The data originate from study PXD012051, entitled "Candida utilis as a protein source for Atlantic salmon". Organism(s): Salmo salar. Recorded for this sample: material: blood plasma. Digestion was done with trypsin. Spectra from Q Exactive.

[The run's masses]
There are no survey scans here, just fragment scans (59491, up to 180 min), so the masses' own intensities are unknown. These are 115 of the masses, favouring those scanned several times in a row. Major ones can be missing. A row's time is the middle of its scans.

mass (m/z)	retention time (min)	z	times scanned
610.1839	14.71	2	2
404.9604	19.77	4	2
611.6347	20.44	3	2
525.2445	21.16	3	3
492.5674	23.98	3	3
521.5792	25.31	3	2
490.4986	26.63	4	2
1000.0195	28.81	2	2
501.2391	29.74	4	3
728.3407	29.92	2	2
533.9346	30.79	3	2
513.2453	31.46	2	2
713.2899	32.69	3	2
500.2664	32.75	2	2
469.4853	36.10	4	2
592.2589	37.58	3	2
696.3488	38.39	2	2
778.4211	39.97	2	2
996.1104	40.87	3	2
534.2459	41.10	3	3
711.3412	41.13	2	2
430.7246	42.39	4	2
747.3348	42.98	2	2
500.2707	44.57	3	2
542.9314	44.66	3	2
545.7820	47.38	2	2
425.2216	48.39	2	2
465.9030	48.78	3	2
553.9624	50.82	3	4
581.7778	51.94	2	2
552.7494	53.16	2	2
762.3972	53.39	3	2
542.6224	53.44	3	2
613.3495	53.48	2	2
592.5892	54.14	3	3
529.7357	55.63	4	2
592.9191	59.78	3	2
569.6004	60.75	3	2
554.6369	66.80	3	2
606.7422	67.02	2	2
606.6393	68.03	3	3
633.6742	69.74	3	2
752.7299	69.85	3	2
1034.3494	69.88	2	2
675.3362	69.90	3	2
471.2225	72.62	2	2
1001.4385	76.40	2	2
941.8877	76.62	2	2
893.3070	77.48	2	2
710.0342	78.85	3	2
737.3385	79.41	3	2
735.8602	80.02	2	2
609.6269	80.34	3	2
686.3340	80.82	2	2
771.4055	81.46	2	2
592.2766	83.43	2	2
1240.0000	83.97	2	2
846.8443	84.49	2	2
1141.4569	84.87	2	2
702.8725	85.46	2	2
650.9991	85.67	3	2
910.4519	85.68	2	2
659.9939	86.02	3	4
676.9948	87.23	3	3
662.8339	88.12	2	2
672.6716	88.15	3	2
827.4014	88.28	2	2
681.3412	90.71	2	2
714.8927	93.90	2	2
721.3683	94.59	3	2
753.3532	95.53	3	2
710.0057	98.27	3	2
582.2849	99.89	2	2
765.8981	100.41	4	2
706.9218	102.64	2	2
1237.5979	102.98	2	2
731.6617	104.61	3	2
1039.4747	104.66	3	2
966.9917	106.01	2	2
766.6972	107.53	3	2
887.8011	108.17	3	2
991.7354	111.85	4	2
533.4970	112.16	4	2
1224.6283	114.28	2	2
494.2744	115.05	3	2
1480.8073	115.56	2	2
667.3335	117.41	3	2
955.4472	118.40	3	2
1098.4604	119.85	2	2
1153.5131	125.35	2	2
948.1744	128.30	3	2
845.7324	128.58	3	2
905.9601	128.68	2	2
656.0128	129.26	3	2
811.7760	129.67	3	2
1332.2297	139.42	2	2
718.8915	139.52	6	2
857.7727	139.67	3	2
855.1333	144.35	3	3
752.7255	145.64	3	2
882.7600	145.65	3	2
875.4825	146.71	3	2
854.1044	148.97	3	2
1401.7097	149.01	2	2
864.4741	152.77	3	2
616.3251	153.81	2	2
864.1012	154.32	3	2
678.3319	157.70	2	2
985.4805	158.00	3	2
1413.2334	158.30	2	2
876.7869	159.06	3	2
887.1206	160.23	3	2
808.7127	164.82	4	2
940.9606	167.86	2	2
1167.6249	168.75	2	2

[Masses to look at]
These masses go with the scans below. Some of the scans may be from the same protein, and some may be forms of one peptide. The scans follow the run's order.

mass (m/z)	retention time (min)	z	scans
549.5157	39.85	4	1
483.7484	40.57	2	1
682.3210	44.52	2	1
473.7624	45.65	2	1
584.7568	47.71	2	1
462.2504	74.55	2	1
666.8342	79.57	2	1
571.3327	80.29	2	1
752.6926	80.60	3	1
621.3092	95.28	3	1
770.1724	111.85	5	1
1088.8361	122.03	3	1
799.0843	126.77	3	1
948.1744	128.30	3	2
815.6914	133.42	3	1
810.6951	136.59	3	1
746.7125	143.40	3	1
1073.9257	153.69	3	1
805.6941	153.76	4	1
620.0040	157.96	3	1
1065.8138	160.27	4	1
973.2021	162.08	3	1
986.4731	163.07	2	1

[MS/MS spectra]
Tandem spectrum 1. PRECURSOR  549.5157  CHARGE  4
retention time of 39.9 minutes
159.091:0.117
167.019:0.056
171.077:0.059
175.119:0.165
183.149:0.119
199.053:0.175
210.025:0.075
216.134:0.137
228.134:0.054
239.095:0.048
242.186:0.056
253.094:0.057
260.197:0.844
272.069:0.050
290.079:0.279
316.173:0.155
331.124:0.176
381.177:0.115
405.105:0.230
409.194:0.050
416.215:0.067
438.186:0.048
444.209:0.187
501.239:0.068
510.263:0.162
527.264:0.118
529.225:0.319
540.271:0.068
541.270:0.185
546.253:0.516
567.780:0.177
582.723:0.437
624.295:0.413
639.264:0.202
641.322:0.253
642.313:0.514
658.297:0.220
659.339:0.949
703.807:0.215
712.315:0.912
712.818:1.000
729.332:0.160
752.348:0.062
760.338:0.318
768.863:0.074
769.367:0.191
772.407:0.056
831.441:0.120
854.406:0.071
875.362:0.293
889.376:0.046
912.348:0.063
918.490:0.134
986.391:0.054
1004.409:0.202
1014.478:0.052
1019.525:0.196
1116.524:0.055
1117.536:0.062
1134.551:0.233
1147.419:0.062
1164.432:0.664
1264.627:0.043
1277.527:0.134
Candidates, best first:
#1 SKTDNLIC(+57.02)EDTSYRHDIK, probability 99%
From: Apolipoprotein B-100 (apoba, A0A1S3SQ44)
Assignments: 216.13 b2, 228.13 internal NL, 242.19 y2-H2O, 253.09 internal HD, 260.20 y2, 272.07 internal C(+57.02)E-H2O, 290.08 internal C(+57.02)E, 331.12 internal TDN, 405.11 internal C(+57.02)ED, 409.19 internal RHD, 444.21 internal TDNL, 510.26 y8++, 529.23 b5-NH3, 546.25 b5, 567.78 y9++, 641.32 b6-H2O, 642.31 b6-NH3, 659.34 b6, 703.81 y11-NH3++, 712.32 y11++, 712.82 y11++ iso1, 760.34 y12-NH3++, 768.86 y12++, 772.41 b7, 831.44 y6, 918.49 y7, 1019.53 y8, 1116.52 y9-H2O, 1117.54 y9-NH3, 1134.55 y9

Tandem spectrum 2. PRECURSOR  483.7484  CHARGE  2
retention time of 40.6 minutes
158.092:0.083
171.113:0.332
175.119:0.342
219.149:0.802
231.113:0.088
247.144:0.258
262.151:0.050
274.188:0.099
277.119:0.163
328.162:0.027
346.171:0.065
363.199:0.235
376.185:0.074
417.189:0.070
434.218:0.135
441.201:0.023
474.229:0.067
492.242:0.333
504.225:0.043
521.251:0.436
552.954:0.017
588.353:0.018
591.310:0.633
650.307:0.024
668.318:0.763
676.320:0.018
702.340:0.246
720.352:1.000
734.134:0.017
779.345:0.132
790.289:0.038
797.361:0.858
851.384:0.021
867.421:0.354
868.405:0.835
Candidates, best first:
#1 VFEVETSR, probability 99%
From: Apolipoprotein B-100 (apoba, A0A1S3SQ44)
Assignments: 158.09 y1-NH3, 175.12 y1, 219.15 a2, 247.14 b2, 262.15 y2, 277.12 internal FE, 346.17 y3-NH3, 363.20 y3, 376.19 b3, 434.22 y7++, 474.23 y4-H2O, 492.24 y4, 591.31 y5, 702.34 y6-H2O, 720.35 y6, 867.42 y7
Another precursor seems to contribute: VAEFSC(+57.02)VR, 2+, precursor 484.24. Ions: 171.11 b2, 274.19 y2, 521.25 y4, 668.32 y5, 797.36 y6, 868.41 y7

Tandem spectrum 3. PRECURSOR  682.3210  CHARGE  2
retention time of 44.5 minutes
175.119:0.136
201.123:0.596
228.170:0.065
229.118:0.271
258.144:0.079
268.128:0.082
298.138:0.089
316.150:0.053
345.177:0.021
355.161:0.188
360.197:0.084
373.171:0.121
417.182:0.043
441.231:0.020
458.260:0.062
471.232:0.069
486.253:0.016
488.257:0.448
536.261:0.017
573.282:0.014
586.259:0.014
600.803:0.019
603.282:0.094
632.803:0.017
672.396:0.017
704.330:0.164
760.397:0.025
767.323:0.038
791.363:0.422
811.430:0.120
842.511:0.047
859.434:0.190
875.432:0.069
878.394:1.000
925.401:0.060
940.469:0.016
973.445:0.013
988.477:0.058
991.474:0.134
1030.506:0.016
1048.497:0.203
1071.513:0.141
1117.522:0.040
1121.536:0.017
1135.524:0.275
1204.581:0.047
Candidates, best first:
#1 DLSGLSSTDQGQR, probability 90%
From: Apolipoprotein B-100 (apoba, A0A1S3SQ44)
Assignments: 175.12 y1, 201.12 a2, 229.12 b2, 258.14 internal LSG, 298.14 b3-H2O, 316.15 b3, 345.18 a4, 355.16 b4-H2O, 360.20 y3, 373.17 b4, 458.26 a5, 471.23 y4-NH3, 486.25 b5, 488.26 y4, 573.28 b6, 586.26 y5-NH3, 603.28 y5, 704.33 y6, 791.36 y7, 878.39 y8, 991.47 y9, 1048.50 y10, 1117.52 y11-H2O, 1135.52 y11

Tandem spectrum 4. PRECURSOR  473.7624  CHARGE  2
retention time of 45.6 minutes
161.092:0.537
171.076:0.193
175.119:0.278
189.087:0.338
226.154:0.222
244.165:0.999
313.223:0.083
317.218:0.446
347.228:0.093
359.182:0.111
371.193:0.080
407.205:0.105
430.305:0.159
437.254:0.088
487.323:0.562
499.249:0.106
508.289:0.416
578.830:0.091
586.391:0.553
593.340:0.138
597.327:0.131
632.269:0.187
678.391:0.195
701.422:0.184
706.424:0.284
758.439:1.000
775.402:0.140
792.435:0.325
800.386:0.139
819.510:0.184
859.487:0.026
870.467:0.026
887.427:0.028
Candidates, best first:
#1 STGDVGLGLK, probability 99%
From: Apolipoprotein B-100 (apoba, A0A1S3SQ44)
Assignments: 161.09 a2, 171.08 b2-H2O, 189.09 b2, 244.17 y5++, 317.22 y3, 430.31 y4, 487.32 y5, 586.39 y6, 701.42 y7, 758.44 y8, 859.49 y9

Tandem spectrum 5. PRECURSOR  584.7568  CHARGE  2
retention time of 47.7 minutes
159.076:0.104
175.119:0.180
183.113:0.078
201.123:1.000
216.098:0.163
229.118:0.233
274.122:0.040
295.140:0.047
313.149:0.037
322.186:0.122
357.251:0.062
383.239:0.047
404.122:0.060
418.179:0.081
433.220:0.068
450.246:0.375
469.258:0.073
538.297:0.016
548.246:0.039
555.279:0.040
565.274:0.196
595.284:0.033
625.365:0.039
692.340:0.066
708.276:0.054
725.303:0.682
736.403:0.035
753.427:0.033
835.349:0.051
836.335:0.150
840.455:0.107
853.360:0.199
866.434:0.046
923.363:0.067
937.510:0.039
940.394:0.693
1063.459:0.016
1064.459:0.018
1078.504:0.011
Candidates, best first:
#1 DLSQC(+57.02)DQFR, probability 99%
From: Apolipoprotein B-100 (apoba, A0A1S3SQ44)
Assignments: 175.12 y1, 201.12 a2, 216.10 internal SQ, 229.12 b2, 322.19 y2, 404.12 internal QC(+57.02)D, 418.18 y6-H2O++, 433.22 y3-NH3, 450.25 y3, 548.25 y4-NH3, 565.27 y4, 708.28 y5-NH3, 725.30 y5, 835.35 y6-H2O, 836.34 y6-NH3, 853.36 y6, 923.36 y7-NH3, 940.39 y7

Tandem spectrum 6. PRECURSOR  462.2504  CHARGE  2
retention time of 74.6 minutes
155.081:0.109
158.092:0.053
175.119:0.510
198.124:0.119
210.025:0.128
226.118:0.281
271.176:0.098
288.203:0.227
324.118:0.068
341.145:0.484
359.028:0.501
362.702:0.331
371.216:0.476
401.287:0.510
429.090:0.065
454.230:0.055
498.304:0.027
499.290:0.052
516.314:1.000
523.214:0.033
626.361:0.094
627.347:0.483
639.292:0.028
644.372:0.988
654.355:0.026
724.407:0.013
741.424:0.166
Candidates, best first:
#1 (-17.03)-QAPQDLIR, probability 99%
From: Apolipoprotein B-100 (apoba, A0A1S3SQ44)
Assignments: 155.08 a2, 158.09 y1-NH3, 175.12 y1, 198.12 internal PQ-CO, 226.12 internal PQ, 271.18 y2-NH3, 288.20 y2, 341.15 internal PQD, 362.70 y6-NH3++, 371.22 y6++, 401.29 y3, 454.23 internal PQDL, 498.30 y4-H2O, 499.29 y4-NH3, 516.31 y4, 523.21 b5, 626.36 y5-H2O, 627.35 y5-NH3, 644.37 y5, 741.42 y6

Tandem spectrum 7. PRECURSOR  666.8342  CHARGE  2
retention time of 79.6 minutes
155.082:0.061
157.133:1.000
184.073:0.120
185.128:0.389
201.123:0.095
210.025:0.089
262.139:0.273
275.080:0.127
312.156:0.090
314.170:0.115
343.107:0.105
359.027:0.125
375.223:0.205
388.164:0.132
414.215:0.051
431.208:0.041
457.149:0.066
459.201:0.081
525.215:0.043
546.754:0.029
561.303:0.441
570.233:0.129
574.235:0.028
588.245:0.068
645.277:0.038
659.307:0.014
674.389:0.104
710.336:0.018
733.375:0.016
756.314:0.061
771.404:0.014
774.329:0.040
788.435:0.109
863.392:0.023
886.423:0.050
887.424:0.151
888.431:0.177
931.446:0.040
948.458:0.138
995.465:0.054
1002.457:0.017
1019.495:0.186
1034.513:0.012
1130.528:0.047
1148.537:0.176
Candidates, best first:
#1 AIEAC(+57.02)NIWLDK, probability 99%
From: Apolipoprotein B-100 (apoba, A0A1S3SQ44)
Assignments: 157.13 a2, 185.13 b2, 262.14 y2, 275.08 internal C(+57.02)N, 314.17 b3, 375.22 y3, 388.16 internal C(+57.02)NI, 414.22 internal NIW, 459.20 internal AC(+57.02)NI, 561.30 y4, 674.39 y5, 771.40 y6-NH3, 788.44 y6, 948.46 y7, 1019.50 y8, 1130.53 y9-H2O, 1148.54 y9

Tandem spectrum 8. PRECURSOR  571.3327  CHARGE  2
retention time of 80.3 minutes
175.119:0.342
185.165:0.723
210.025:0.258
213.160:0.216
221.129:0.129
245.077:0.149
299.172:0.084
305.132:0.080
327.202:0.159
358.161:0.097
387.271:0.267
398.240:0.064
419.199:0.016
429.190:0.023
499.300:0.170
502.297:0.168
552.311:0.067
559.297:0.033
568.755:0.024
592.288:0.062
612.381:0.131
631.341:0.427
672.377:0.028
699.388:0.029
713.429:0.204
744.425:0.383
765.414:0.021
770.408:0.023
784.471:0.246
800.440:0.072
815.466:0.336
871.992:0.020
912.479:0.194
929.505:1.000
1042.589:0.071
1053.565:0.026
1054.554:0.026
Candidates, best first:
#1 VINAIEDVIR, probability 99%
From: Apolipoprotein B-100 (apoba, A0A1S3SQ44)
Assignments: 175.12 y1, 185.17 a2, 213.16 b2, 245.08 internal ED, 299.17 internal INA, 327.20 b3, 358.16 internal IED, 387.27 y3, 398.24 b4, 502.30 y4, 631.34 y5, 744.43 y6, 815.47 y7, 912.48 y8-NH3, 929.51 y8, 1042.59 y9

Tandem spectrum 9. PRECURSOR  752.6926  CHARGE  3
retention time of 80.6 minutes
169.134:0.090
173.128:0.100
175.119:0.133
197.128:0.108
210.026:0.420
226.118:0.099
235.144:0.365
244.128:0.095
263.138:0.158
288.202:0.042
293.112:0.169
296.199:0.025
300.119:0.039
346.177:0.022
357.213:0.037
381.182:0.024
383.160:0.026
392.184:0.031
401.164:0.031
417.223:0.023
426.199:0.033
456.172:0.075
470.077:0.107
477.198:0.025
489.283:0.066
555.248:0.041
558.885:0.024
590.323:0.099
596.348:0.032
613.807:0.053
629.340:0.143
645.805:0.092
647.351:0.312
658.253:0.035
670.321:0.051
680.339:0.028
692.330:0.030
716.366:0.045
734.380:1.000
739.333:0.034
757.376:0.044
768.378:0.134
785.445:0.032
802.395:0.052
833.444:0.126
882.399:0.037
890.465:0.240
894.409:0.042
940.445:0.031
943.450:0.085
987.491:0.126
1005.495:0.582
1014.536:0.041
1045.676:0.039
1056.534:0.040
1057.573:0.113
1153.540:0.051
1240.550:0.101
Candidates, best first:
#1 YVYEYTTESIN(+0.98)GVSGTSNLR selected as M+2, probability 90%
From: Apolipoprotein B-100 (apoba, A0A1S3SQ44)
Assignments: 175.12 y1, 226.12 internal GVS-H2O, 235.14 a2, 244.13 internal GVS, 263.14 b2, 288.20 y2, 293.11 internal YE, 417.22 y8++, 426.20 b3, 456.17 internal YEY, 489.28 y4, 555.25 b4, 590.32 y5, 629.34 y6-H2O, 647.35 y6, 716.37 y7-H2O, 734.38 y7, 833.44 y8, 890.47 y9, 987.49 y10-H2O, 1005.50 y10

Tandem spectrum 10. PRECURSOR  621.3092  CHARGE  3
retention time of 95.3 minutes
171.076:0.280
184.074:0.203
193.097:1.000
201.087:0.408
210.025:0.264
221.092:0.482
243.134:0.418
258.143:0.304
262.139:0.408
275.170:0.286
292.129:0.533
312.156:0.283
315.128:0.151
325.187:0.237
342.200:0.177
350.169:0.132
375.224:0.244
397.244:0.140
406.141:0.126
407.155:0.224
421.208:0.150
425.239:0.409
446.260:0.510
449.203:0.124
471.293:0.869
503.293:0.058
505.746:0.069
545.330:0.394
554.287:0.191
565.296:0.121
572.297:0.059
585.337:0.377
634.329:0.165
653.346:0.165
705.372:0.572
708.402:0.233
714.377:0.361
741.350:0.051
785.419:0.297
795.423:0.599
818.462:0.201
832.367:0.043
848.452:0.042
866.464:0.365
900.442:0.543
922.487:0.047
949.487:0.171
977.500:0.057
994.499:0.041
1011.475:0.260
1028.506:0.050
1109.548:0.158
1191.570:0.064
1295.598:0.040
Candidates, best first:
#1 ESLLEVYQDAENPVQK, probability 99%
From: Apolipoprotein B-100 (apoba, A0A1S3SQ44)
Assignments: 258.14 y2-NH3, 275.17 y2, 312.16 b3-H2O, 315.13 internal QDA, 325.19 internal PVQ, 407.16 internal YQD, 425.24 b4-H2O, 471.29 y4, 505.75 y9-H2O++, 554.29 b5-H2O, 572.30 b5, 585.34 y5, 653.35 b6-H2O, 714.38 y6, 785.42 y7, 900.44 y8, 1011.48 y9-NH3, 1028.51 y9, 1191.57 y10
Another precursor seems to contribute: GYAEFSVDQASYVALDK, 3+, precursor 621.63. Ions: 221.09 b2, 262.14 y2, 292.13 b3, 375.22 y3, 446.26 y4, 545.33 y5, 795.42 y7, 866.46 y8, 1109.55 y10

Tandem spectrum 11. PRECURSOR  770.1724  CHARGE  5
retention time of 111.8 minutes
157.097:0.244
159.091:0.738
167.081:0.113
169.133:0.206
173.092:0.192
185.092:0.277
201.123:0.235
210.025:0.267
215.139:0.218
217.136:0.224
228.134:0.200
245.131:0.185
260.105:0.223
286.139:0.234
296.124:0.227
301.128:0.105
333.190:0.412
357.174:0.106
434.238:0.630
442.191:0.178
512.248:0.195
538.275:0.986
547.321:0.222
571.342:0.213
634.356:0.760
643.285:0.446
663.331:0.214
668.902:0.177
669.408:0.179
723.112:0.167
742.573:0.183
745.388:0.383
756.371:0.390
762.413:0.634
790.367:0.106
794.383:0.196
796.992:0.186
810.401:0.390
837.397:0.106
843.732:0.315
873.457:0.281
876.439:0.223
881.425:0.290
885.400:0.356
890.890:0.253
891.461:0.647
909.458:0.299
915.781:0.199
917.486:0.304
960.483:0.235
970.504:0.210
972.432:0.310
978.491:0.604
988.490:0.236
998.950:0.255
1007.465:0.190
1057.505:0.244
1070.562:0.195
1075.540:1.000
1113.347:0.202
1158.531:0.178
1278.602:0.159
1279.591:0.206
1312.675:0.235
Candidates, best first:
#1 ATTTHMLESWESAAHLDN(+0.98)KFDGLLTPSEQSLTWK selected as M+1, probability 55%
#2 ATTTHMLESWESAAHLDNKFDGLLTPSEQSLTWK selected as M+2, probability 30%
From: Apolipoprotein B-100 (apoba, A0A1S3SQ44)
Assignments, assuming the first: 157.10 internal PS-CO, 159.09 imm(W), 167.08 internal PS-H2O, 173.09 b2, 185.09 internal PS, 201.12 internal SL, 215.14 internal LT, 217.14 internal ML-CO, 245.13 internal ML, 286.14 internal DGL, 333.19 y2, 357.17 b4-H2O, 434.24 y3, 442.19 internal PSEQ, 512.25 b5, 538.28 y9++, 547.32 y4, 634.36 y5, 643.29 b6, 745.39 y6-NH3, 756.37 b7, 762.41 y6, 873.46 y7-H2O, 885.40 b8, 891.46 y7, 960.48 y8-H2O, 972.43 b9, 978.49 y8, 998.95 b18++, 1075.54 y9, 1158.53 b10

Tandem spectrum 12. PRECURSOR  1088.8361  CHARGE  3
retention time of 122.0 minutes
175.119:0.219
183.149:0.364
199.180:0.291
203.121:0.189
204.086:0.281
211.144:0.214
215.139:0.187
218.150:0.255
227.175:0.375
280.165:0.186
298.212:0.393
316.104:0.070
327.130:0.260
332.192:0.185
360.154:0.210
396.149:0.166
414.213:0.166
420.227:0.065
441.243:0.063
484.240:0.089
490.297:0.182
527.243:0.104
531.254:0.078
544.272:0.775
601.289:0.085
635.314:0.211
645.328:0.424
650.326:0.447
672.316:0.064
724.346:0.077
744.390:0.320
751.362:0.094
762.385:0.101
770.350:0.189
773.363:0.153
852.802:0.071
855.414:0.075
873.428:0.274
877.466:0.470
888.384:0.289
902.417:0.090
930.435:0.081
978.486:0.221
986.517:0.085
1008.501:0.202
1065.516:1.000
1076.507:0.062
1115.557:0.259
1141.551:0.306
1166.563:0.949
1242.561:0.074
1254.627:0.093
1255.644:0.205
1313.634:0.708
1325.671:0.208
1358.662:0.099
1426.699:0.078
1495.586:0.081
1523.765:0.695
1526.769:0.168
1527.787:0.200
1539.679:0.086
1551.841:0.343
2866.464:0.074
Candidates, best first:
#1 M(+15.99)VPSIGEGMTDSTEC(+57.02)QPLFTGMNIC(+57.02)TTLR selected as M+2, probability 75%
#2 MVPSIGEGM(+15.99)TDSTEC(+57.02)QPLFTGMNIC(+57.02)TTLR selected as M+2, probability 10%
From: Apolipoprotein B-100 (apoba, A0A1S3SQ44)
Assignments, assuming the first: 175.12 y1, 280.17 b3-CH4SO, 484.24 internal PSIGE, 490.30 y4, 544.27 b5, 601.29 b6, 650.33 y5, 762.39 y13++, 877.47 y7, 1008.50 y8, 1065.52 y9, 1166.56 y10, 1313.63 y11, 1426.70 y12, 1523.77 y13

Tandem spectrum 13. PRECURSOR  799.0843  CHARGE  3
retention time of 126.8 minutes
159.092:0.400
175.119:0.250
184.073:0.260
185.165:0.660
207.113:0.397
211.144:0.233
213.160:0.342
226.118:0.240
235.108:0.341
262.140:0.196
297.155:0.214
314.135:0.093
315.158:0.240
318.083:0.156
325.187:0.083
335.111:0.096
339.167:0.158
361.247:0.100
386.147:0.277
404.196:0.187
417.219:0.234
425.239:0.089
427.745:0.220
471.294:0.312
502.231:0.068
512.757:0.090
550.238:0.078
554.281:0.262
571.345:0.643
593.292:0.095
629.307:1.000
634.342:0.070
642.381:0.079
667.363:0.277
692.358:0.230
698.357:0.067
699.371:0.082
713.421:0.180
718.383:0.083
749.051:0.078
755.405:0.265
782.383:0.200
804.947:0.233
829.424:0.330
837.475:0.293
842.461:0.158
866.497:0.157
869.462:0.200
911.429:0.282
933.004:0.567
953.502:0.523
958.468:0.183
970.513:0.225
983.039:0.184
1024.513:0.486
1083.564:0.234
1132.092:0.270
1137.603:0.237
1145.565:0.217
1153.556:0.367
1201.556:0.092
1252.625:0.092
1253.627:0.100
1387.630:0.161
Candidates, best first:
#1 MPDSVQQVLENWIPPLRSER selected as M+1, probability 90%
From: Apolipoprotein B-100 (apoba, A0A1S3SQ44)
Assignments: 159.09 imm(W), 175.12 y1, 427.75 y7++, 634.34 y10++, 755.41 y12++, 804.95 y13++, 933.00 y15++, 1083.56 y18++, 1132.09 y19++

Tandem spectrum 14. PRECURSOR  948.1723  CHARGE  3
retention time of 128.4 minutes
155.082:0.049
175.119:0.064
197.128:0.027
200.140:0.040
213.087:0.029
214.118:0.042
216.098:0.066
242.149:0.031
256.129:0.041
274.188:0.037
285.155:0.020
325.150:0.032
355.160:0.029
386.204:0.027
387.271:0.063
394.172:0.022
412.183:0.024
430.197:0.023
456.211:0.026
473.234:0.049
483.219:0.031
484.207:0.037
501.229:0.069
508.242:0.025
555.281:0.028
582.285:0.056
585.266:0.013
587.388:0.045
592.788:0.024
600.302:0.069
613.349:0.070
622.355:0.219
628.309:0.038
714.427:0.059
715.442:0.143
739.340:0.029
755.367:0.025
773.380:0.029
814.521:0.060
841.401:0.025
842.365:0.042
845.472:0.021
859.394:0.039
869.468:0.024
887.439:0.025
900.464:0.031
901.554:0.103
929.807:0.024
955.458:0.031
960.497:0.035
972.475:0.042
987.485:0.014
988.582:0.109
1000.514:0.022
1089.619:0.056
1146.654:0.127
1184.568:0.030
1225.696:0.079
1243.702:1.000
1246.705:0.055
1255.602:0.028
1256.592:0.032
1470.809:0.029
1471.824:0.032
Candidates, best first:
#1 NTDGLVMQLETAVNIPGTSSVQTVIVR, probability 99%
From: Apolipoprotein B-100 (apoba, A0A1S3SQ44)
Assignments: 155.08 internal PG, 175.12 y1, 214.12 internal VN, 216.10 b2, 242.15 internal QL, 256.13 internal PGT, 274.19 y2, 285.16 internal AVN, 386.20 internal TAVN, 387.27 y3, 430.20 internal PGTSS, 473.23 a5, 483.22 b5-H2O, 484.21 b5-NH3, 501.23 b5, 582.29 b6-H2O, 587.39 y5, 600.30 b6, 613.35 y12-H2O++, 622.36 y12++, 715.44 y6, 814.52 y7, 841.40 b8-H2O, 842.37 b8-NH3, 859.39 b8, 901.55 y8, 955.46 b9-NH3, 972.48 b9, 988.58 y9, 1089.62 y10, 1146.65 y11, 1184.57 b11-H2O, 1225.70 y12-H2O, 1243.70 y12, 1255.60 b12-H2O, 1256.59 b12-NH3, 1470.81 y14, 1471.82 y14 iso1

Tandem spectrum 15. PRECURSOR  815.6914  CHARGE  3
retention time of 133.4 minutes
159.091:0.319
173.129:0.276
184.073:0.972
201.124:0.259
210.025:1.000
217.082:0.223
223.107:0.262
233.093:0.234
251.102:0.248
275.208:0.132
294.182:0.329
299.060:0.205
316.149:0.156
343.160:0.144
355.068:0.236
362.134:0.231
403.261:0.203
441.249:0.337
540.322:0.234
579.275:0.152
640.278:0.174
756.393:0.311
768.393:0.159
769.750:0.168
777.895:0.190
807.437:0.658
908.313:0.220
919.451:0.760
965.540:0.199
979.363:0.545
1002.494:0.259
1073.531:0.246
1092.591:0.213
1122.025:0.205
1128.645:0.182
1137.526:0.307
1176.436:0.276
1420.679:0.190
Candidates, best first:
#1 YSEMEHMAQSLAM(+15.99)YSEVFFK selected as M+1, probability 90%
From: Apolipoprotein B-100 (apoba, A0A1S3SQ44)
Assignments: 223.11 a2, 233.09 b2-H2O, 251.10 b2, 294.18 y2, 316.15 internal SEV, 362.13 b3-H2O, 441.25 y3, 540.32 y4, 756.39 y6, 908.31 b7, 919.45 y7, 979.36 b8, 1002.49 y8-CH4SO, 1073.53 y9-CH4SO, 1137.53 y9, 1176.44 b10-H2O

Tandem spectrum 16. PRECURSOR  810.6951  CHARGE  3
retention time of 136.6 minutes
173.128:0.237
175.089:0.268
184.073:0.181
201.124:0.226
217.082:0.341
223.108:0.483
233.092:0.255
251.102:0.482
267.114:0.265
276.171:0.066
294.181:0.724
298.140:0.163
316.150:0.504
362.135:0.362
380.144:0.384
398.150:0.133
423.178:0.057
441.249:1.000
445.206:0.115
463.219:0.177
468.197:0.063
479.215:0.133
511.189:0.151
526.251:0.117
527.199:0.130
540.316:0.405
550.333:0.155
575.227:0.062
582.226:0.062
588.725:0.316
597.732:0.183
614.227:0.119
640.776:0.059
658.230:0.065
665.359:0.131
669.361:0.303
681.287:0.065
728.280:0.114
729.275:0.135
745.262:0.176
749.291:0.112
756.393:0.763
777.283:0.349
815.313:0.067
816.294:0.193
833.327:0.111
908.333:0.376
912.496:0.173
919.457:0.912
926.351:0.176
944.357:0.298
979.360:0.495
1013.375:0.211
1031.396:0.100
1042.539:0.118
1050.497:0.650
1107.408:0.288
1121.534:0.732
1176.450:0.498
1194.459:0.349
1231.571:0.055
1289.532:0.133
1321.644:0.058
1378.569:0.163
Candidates, best first:
#1 YSEMEHMAQSLAMYSEVFFK selected as M+2, probability 99%
From: Apolipoprotein B-100 (apoba, A0A1S3SQ44)
Assignments: 173.13 internal SL-CO, 201.12 internal SL, 217.08 internal SE, 223.11 a2, 233.09 b2-H2O, 251.10 b2, 276.17 y2-H2O, 294.18 y2, 298.14 internal SEV-H2O, 316.15 internal SEV, 362.14 b3-H2O, 380.14 b3, 398.15 internal MEH, 441.25 y3, 463.22 internal SEVF, 479.22 internal YSEV, 511.19 b4, 540.32 y4, 588.73 b10-H2O++, 597.73 b10++, 669.36 y5, 681.29 b12-NH3++, 749.29 a6, 756.39 y6, 777.28 b6, 908.33 b7, 919.46 y7, 979.36 b8, 1050.50 y8, 1107.41 b9, 1121.53 y9, 1176.45 b10-H2O, 1194.46 b10, 1289.53 b11-H2O, 1321.64 y11, 1378.57 b12

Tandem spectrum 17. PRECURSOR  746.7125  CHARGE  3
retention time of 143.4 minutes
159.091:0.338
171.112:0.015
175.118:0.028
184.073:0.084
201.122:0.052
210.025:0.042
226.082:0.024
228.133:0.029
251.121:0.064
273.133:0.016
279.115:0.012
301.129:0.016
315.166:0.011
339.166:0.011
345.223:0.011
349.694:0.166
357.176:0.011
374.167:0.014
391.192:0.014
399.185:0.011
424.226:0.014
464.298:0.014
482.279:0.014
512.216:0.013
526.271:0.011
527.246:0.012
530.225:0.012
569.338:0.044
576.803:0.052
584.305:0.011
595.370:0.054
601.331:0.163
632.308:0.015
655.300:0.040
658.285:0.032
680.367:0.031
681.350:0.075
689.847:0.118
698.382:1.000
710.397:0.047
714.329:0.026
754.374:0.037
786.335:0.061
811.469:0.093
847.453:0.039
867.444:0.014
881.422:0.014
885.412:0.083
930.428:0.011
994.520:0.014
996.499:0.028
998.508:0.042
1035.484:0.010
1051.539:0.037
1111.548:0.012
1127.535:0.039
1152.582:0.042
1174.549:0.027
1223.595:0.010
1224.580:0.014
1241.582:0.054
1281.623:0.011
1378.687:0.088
Candidates, best first:
#1 MPDSVQQVLENWIPPLRSE, probability 99%
From: Apolipoprotein B-100 (apoba, A0A1S3SQ44)
Assignments: 159.09 imm(W), 228.13 internal VQ, 273.13 internal NW-CO, 301.13 internal NW, 315.17 internal SVQ, 339.17 internal LEN-H2O, 349.69 y6++, 357.18 internal LEN, 374.17 y3-NH3, 391.19 y3, 399.19 internal PDSV, 464.30 internal PPLR, 512.22 b5-H2O, 527.25 internal PDSVQ, 530.23 b5, 584.31 y5-NH3, 601.33 y5, 655.30 internal PDSVQQ, 658.29 b6, 680.37 y6-H2O, 681.35 y6-NH3, 698.38 y6, 786.34 b7, 811.47 y7, 885.41 b8, 996.50 y17-H2O++, 998.51 b9, 1127.54 b10, 1241.58 b11

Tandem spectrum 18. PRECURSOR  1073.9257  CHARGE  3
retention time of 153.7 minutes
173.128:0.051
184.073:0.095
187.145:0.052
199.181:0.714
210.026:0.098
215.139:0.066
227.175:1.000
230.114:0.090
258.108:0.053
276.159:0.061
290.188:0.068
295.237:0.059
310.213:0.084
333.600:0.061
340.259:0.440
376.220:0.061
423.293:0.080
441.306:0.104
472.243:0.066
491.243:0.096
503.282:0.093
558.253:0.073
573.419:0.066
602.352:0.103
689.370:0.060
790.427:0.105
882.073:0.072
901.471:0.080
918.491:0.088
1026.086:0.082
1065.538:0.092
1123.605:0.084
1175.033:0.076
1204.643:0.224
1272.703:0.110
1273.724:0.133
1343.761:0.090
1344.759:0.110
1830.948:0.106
Candidates, best first:
#1 LIILTQEYTVTLEDLEASVENLKVNIEK selected as M+2, probability 85%
From: Apolipoprotein B-100 (apoba, A0A1S3SQ44)
Assignments: 187.15 internal LT-CO, 199.18 a2, 215.14 internal LT, 227.18 b2, 230.11 internal TQ, 258.11 internal QE, 276.16 y2, 340.26 b3, 441.31 internal IILT, 472.24 internal LTQE, 503.28 y4, 602.35 y5, 1272.70 y11, 1343.76 y12, 1344.76 y12 iso1

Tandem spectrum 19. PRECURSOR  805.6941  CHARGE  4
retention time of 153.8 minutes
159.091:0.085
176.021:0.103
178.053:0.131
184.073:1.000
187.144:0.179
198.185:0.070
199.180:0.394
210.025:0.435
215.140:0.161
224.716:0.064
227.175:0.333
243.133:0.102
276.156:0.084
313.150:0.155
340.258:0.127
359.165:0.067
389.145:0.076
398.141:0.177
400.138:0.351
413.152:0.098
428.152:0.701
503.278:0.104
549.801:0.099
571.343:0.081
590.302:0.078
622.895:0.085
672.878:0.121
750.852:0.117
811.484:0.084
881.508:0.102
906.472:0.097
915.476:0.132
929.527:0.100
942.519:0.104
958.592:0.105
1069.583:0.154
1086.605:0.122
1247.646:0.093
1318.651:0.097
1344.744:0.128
Candidates, best first:
#1 LIILTQEYTVTLEDLEASVENLKVNIEK selected as M+2, probability 90%
From: Apolipoprotein B-100 (apoba, A0A1S3SQ44)
Assignments: 199.18 a2, 227.18 b2, 276.16 y2, 340.26 b3, 503.28 y4, 811.48 b7, 906.47 y16-H2O++, 915.48 y16++, 1069.58 y9-NH3, 1086.61 y9

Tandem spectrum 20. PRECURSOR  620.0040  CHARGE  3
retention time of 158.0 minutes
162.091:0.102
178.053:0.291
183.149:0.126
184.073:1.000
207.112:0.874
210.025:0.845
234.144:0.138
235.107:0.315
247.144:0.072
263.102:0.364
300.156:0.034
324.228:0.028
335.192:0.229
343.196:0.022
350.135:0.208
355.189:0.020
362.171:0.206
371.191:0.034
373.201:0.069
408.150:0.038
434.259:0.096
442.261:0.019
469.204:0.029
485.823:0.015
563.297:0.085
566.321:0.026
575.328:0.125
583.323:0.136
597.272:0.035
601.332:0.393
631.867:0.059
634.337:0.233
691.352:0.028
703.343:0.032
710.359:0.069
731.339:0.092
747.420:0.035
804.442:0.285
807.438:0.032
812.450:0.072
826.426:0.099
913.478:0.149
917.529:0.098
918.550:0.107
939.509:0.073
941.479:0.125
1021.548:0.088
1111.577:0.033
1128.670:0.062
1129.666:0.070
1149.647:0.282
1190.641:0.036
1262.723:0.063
Candidates, best first: no peptide assigned

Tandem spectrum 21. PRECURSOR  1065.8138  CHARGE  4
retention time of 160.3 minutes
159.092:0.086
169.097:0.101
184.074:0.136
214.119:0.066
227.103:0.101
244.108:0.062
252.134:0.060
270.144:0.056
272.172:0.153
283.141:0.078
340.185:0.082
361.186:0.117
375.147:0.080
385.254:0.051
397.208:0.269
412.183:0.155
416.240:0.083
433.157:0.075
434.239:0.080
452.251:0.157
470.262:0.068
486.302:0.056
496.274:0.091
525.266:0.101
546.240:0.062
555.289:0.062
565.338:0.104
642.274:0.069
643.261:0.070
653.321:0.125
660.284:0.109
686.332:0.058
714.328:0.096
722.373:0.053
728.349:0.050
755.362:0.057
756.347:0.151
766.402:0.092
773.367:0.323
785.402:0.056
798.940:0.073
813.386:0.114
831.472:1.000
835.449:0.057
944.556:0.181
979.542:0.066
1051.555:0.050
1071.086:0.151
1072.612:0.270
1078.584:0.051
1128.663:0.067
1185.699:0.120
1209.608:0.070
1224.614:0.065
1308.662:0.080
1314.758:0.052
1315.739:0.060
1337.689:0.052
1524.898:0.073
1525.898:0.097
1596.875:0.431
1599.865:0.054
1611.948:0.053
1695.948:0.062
Candidates, best first:
#1 SSEELNIPATLSIPAIDVPEIGWMVPANEIQIPTFTIPR selected as M+1, probability 90%
From: Apolipoprotein B-100 (apoba, A0A1S3SQ44)
Assignments: 159.09 imm(W), 169.10 internal PA, 227.10 internal PE, 244.11 internal GW, 252.13 internal PAT-H2O, 270.14 internal PAT, 272.17 y2, 283.14 internal PAN, 340.19 internal PEI, 375.15 internal GWM, 385.25 y3, 397.21 internal PAID, 412.18 internal PANE, 416.24 y7++, 433.16 b4, 470.26 internal ELNI, 486.30 y4, 496.27 internal PAIDV, 525.27 internal PANEI, 546.24 b5, 642.27 b6-H2O, 643.26 b6-NH3, 653.32 internal PANEIQ, 660.28 b6, 714.33 internal PEIGWM, 755.36 b7-H2O, 756.35 b7-NH3, 773.37 b7, 798.94 y14++, 831.47 y7, 944.56 y8, 1072.61 y9, 1185.70 y10, 1224.61 b12-H2O, 1337.69 b13-H2O, 1596.88 y14, 1695.95 y15

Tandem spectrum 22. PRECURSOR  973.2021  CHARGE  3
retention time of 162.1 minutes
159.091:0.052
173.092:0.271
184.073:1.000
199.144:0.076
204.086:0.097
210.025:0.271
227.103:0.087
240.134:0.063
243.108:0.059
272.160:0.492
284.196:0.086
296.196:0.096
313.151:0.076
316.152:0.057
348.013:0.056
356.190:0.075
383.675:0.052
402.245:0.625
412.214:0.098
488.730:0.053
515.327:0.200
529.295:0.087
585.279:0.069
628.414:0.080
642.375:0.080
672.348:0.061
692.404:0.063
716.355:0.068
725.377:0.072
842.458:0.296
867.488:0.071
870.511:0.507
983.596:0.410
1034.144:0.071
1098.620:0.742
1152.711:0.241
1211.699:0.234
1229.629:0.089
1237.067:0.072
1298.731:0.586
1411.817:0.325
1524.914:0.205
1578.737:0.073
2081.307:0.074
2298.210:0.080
Candidates, best first:
#1 TAVVSALEAMQQYIISLDINQLIGGLR selected as M+1, probability 99%
From: Apolipoprotein B-100 (apoba, A0A1S3SQ44)
Assignments: 173.09 b2, 199.14 internal VV, 243.11 internal NQ, 272.16 b3, 284.20 internal LIG, 356.19 internal INQ, 402.25 y4, 515.33 y5, 529.30 b6, 628.41 y6, 642.38 b7, 842.46 b9, 870.51 y8, 983.60 y9, 1098.62 y10, 1211.70 y11, 1229.63 b12, 1298.73 y12, 1411.82 y13, 1524.91 y14

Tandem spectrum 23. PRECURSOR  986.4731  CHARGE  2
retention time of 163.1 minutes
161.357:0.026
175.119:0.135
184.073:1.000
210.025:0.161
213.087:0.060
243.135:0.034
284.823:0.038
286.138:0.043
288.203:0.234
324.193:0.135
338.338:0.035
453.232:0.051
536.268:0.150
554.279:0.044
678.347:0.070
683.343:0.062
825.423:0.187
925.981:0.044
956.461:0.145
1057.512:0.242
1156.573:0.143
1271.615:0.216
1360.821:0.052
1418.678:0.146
Candidates, best first:
#1 (-17.03)-QVIETFDVTMFFQDLR, probability 90%
From: Apolipoprotein B-100 (apoba, A0A1S3SQ44)
Assignments: 175.12 y1, 243.14 internal IE, 288.20 y2, 324.19 b3, 453.23 b4, 536.27 b5-H2O, 554.28 b5, 678.35 y5, 683.34 b6-H2O, 825.42 y6, 956.46 y7, 1057.51 y8, 1156.57 y9, 1271.62 y10, 1418.68 y11

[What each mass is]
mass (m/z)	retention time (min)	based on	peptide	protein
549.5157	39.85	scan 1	SKTDNLIC(+57.02)EDTSYRHDIK	apoba
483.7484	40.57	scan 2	VFEVETSR	apoba
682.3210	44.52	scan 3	DLSGLSSTDQGQR	apoba
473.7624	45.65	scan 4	STGDVGLGLK	apoba
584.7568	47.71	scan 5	DLSQC(+57.02)DQFR	apoba
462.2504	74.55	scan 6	(-17.03)-QAPQDLIR	apoba
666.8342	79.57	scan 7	AIEAC(+57.02)NIWLDK	apoba
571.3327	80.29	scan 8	VINAIEDVIR	apoba
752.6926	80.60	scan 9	YVYEYTTESIN(+0.98)GVSGTSNLR selected as M+2	apoba
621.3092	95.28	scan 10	ESLLEVYQDAENPVQK	apoba
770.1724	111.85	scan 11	ATTTHMLESWESAAHLDN(+0.98)KFDGLLTPSEQSLTWK selected as M+1 (uncertain)	apoba
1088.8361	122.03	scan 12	M(+15.99)VPSIGEGMTDSTEC(+57.02)QPLFTGMNIC(+57.02)TTLR selected as M+2 (site uncertain)	apoba
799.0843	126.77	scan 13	MPDSVQQVLENWIPPLRSER selected as M+1	apoba
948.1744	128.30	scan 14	NTDGLVMQLETAVNIPGTSSVQTVIVR	apoba
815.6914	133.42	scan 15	YSEMEHMAQSLAM(+15.99)YSEVFFK selected as M+1	apoba
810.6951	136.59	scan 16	YSEMEHMAQSLAMYSEVFFK selected as M+2	apoba
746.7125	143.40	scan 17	MPDSVQQVLENWIPPLRSE	apoba
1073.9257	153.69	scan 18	LIILTQEYTVTLEDLEASVENLKVNIEK selected as M+2	apoba
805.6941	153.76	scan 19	LIILTQEYTVTLEDLEASVENLKVNIEK selected as M+2	apoba
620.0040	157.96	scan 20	no label	-
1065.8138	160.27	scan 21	SSEELNIPATLSIPAIDVPEIGWMVPANEIQIPTFTIPR selected as M+1	apoba
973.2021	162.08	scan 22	TAVVSALEAMQQYIISLDINQLIGGLR selected as M+1	apoba
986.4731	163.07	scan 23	(-17.03)-QVIETFDVTMFFQDLR	apoba

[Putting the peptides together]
- Scans 1, 2, 3, 4, 5, 6, 7, 8, 9, 10, 11, 12, 13, 14, 15, 16, 17, 18, 19, 21, 22 and 23: 20 peptides of Apolipoprotein B-100 (apoba, A0A1S3SQ44). These scans cover residues 44-63, 196-204, 285-292, 319-331, 486-495, 529-544, 702-721, 725-732, 769-788, 931-959, 1123-1149, 1207-1217, 1267-1305, 1729-1746, 1910-1943, 2031-2057, 2087-2114, 2170-2179 and 2216-2231 of its 4369 residues.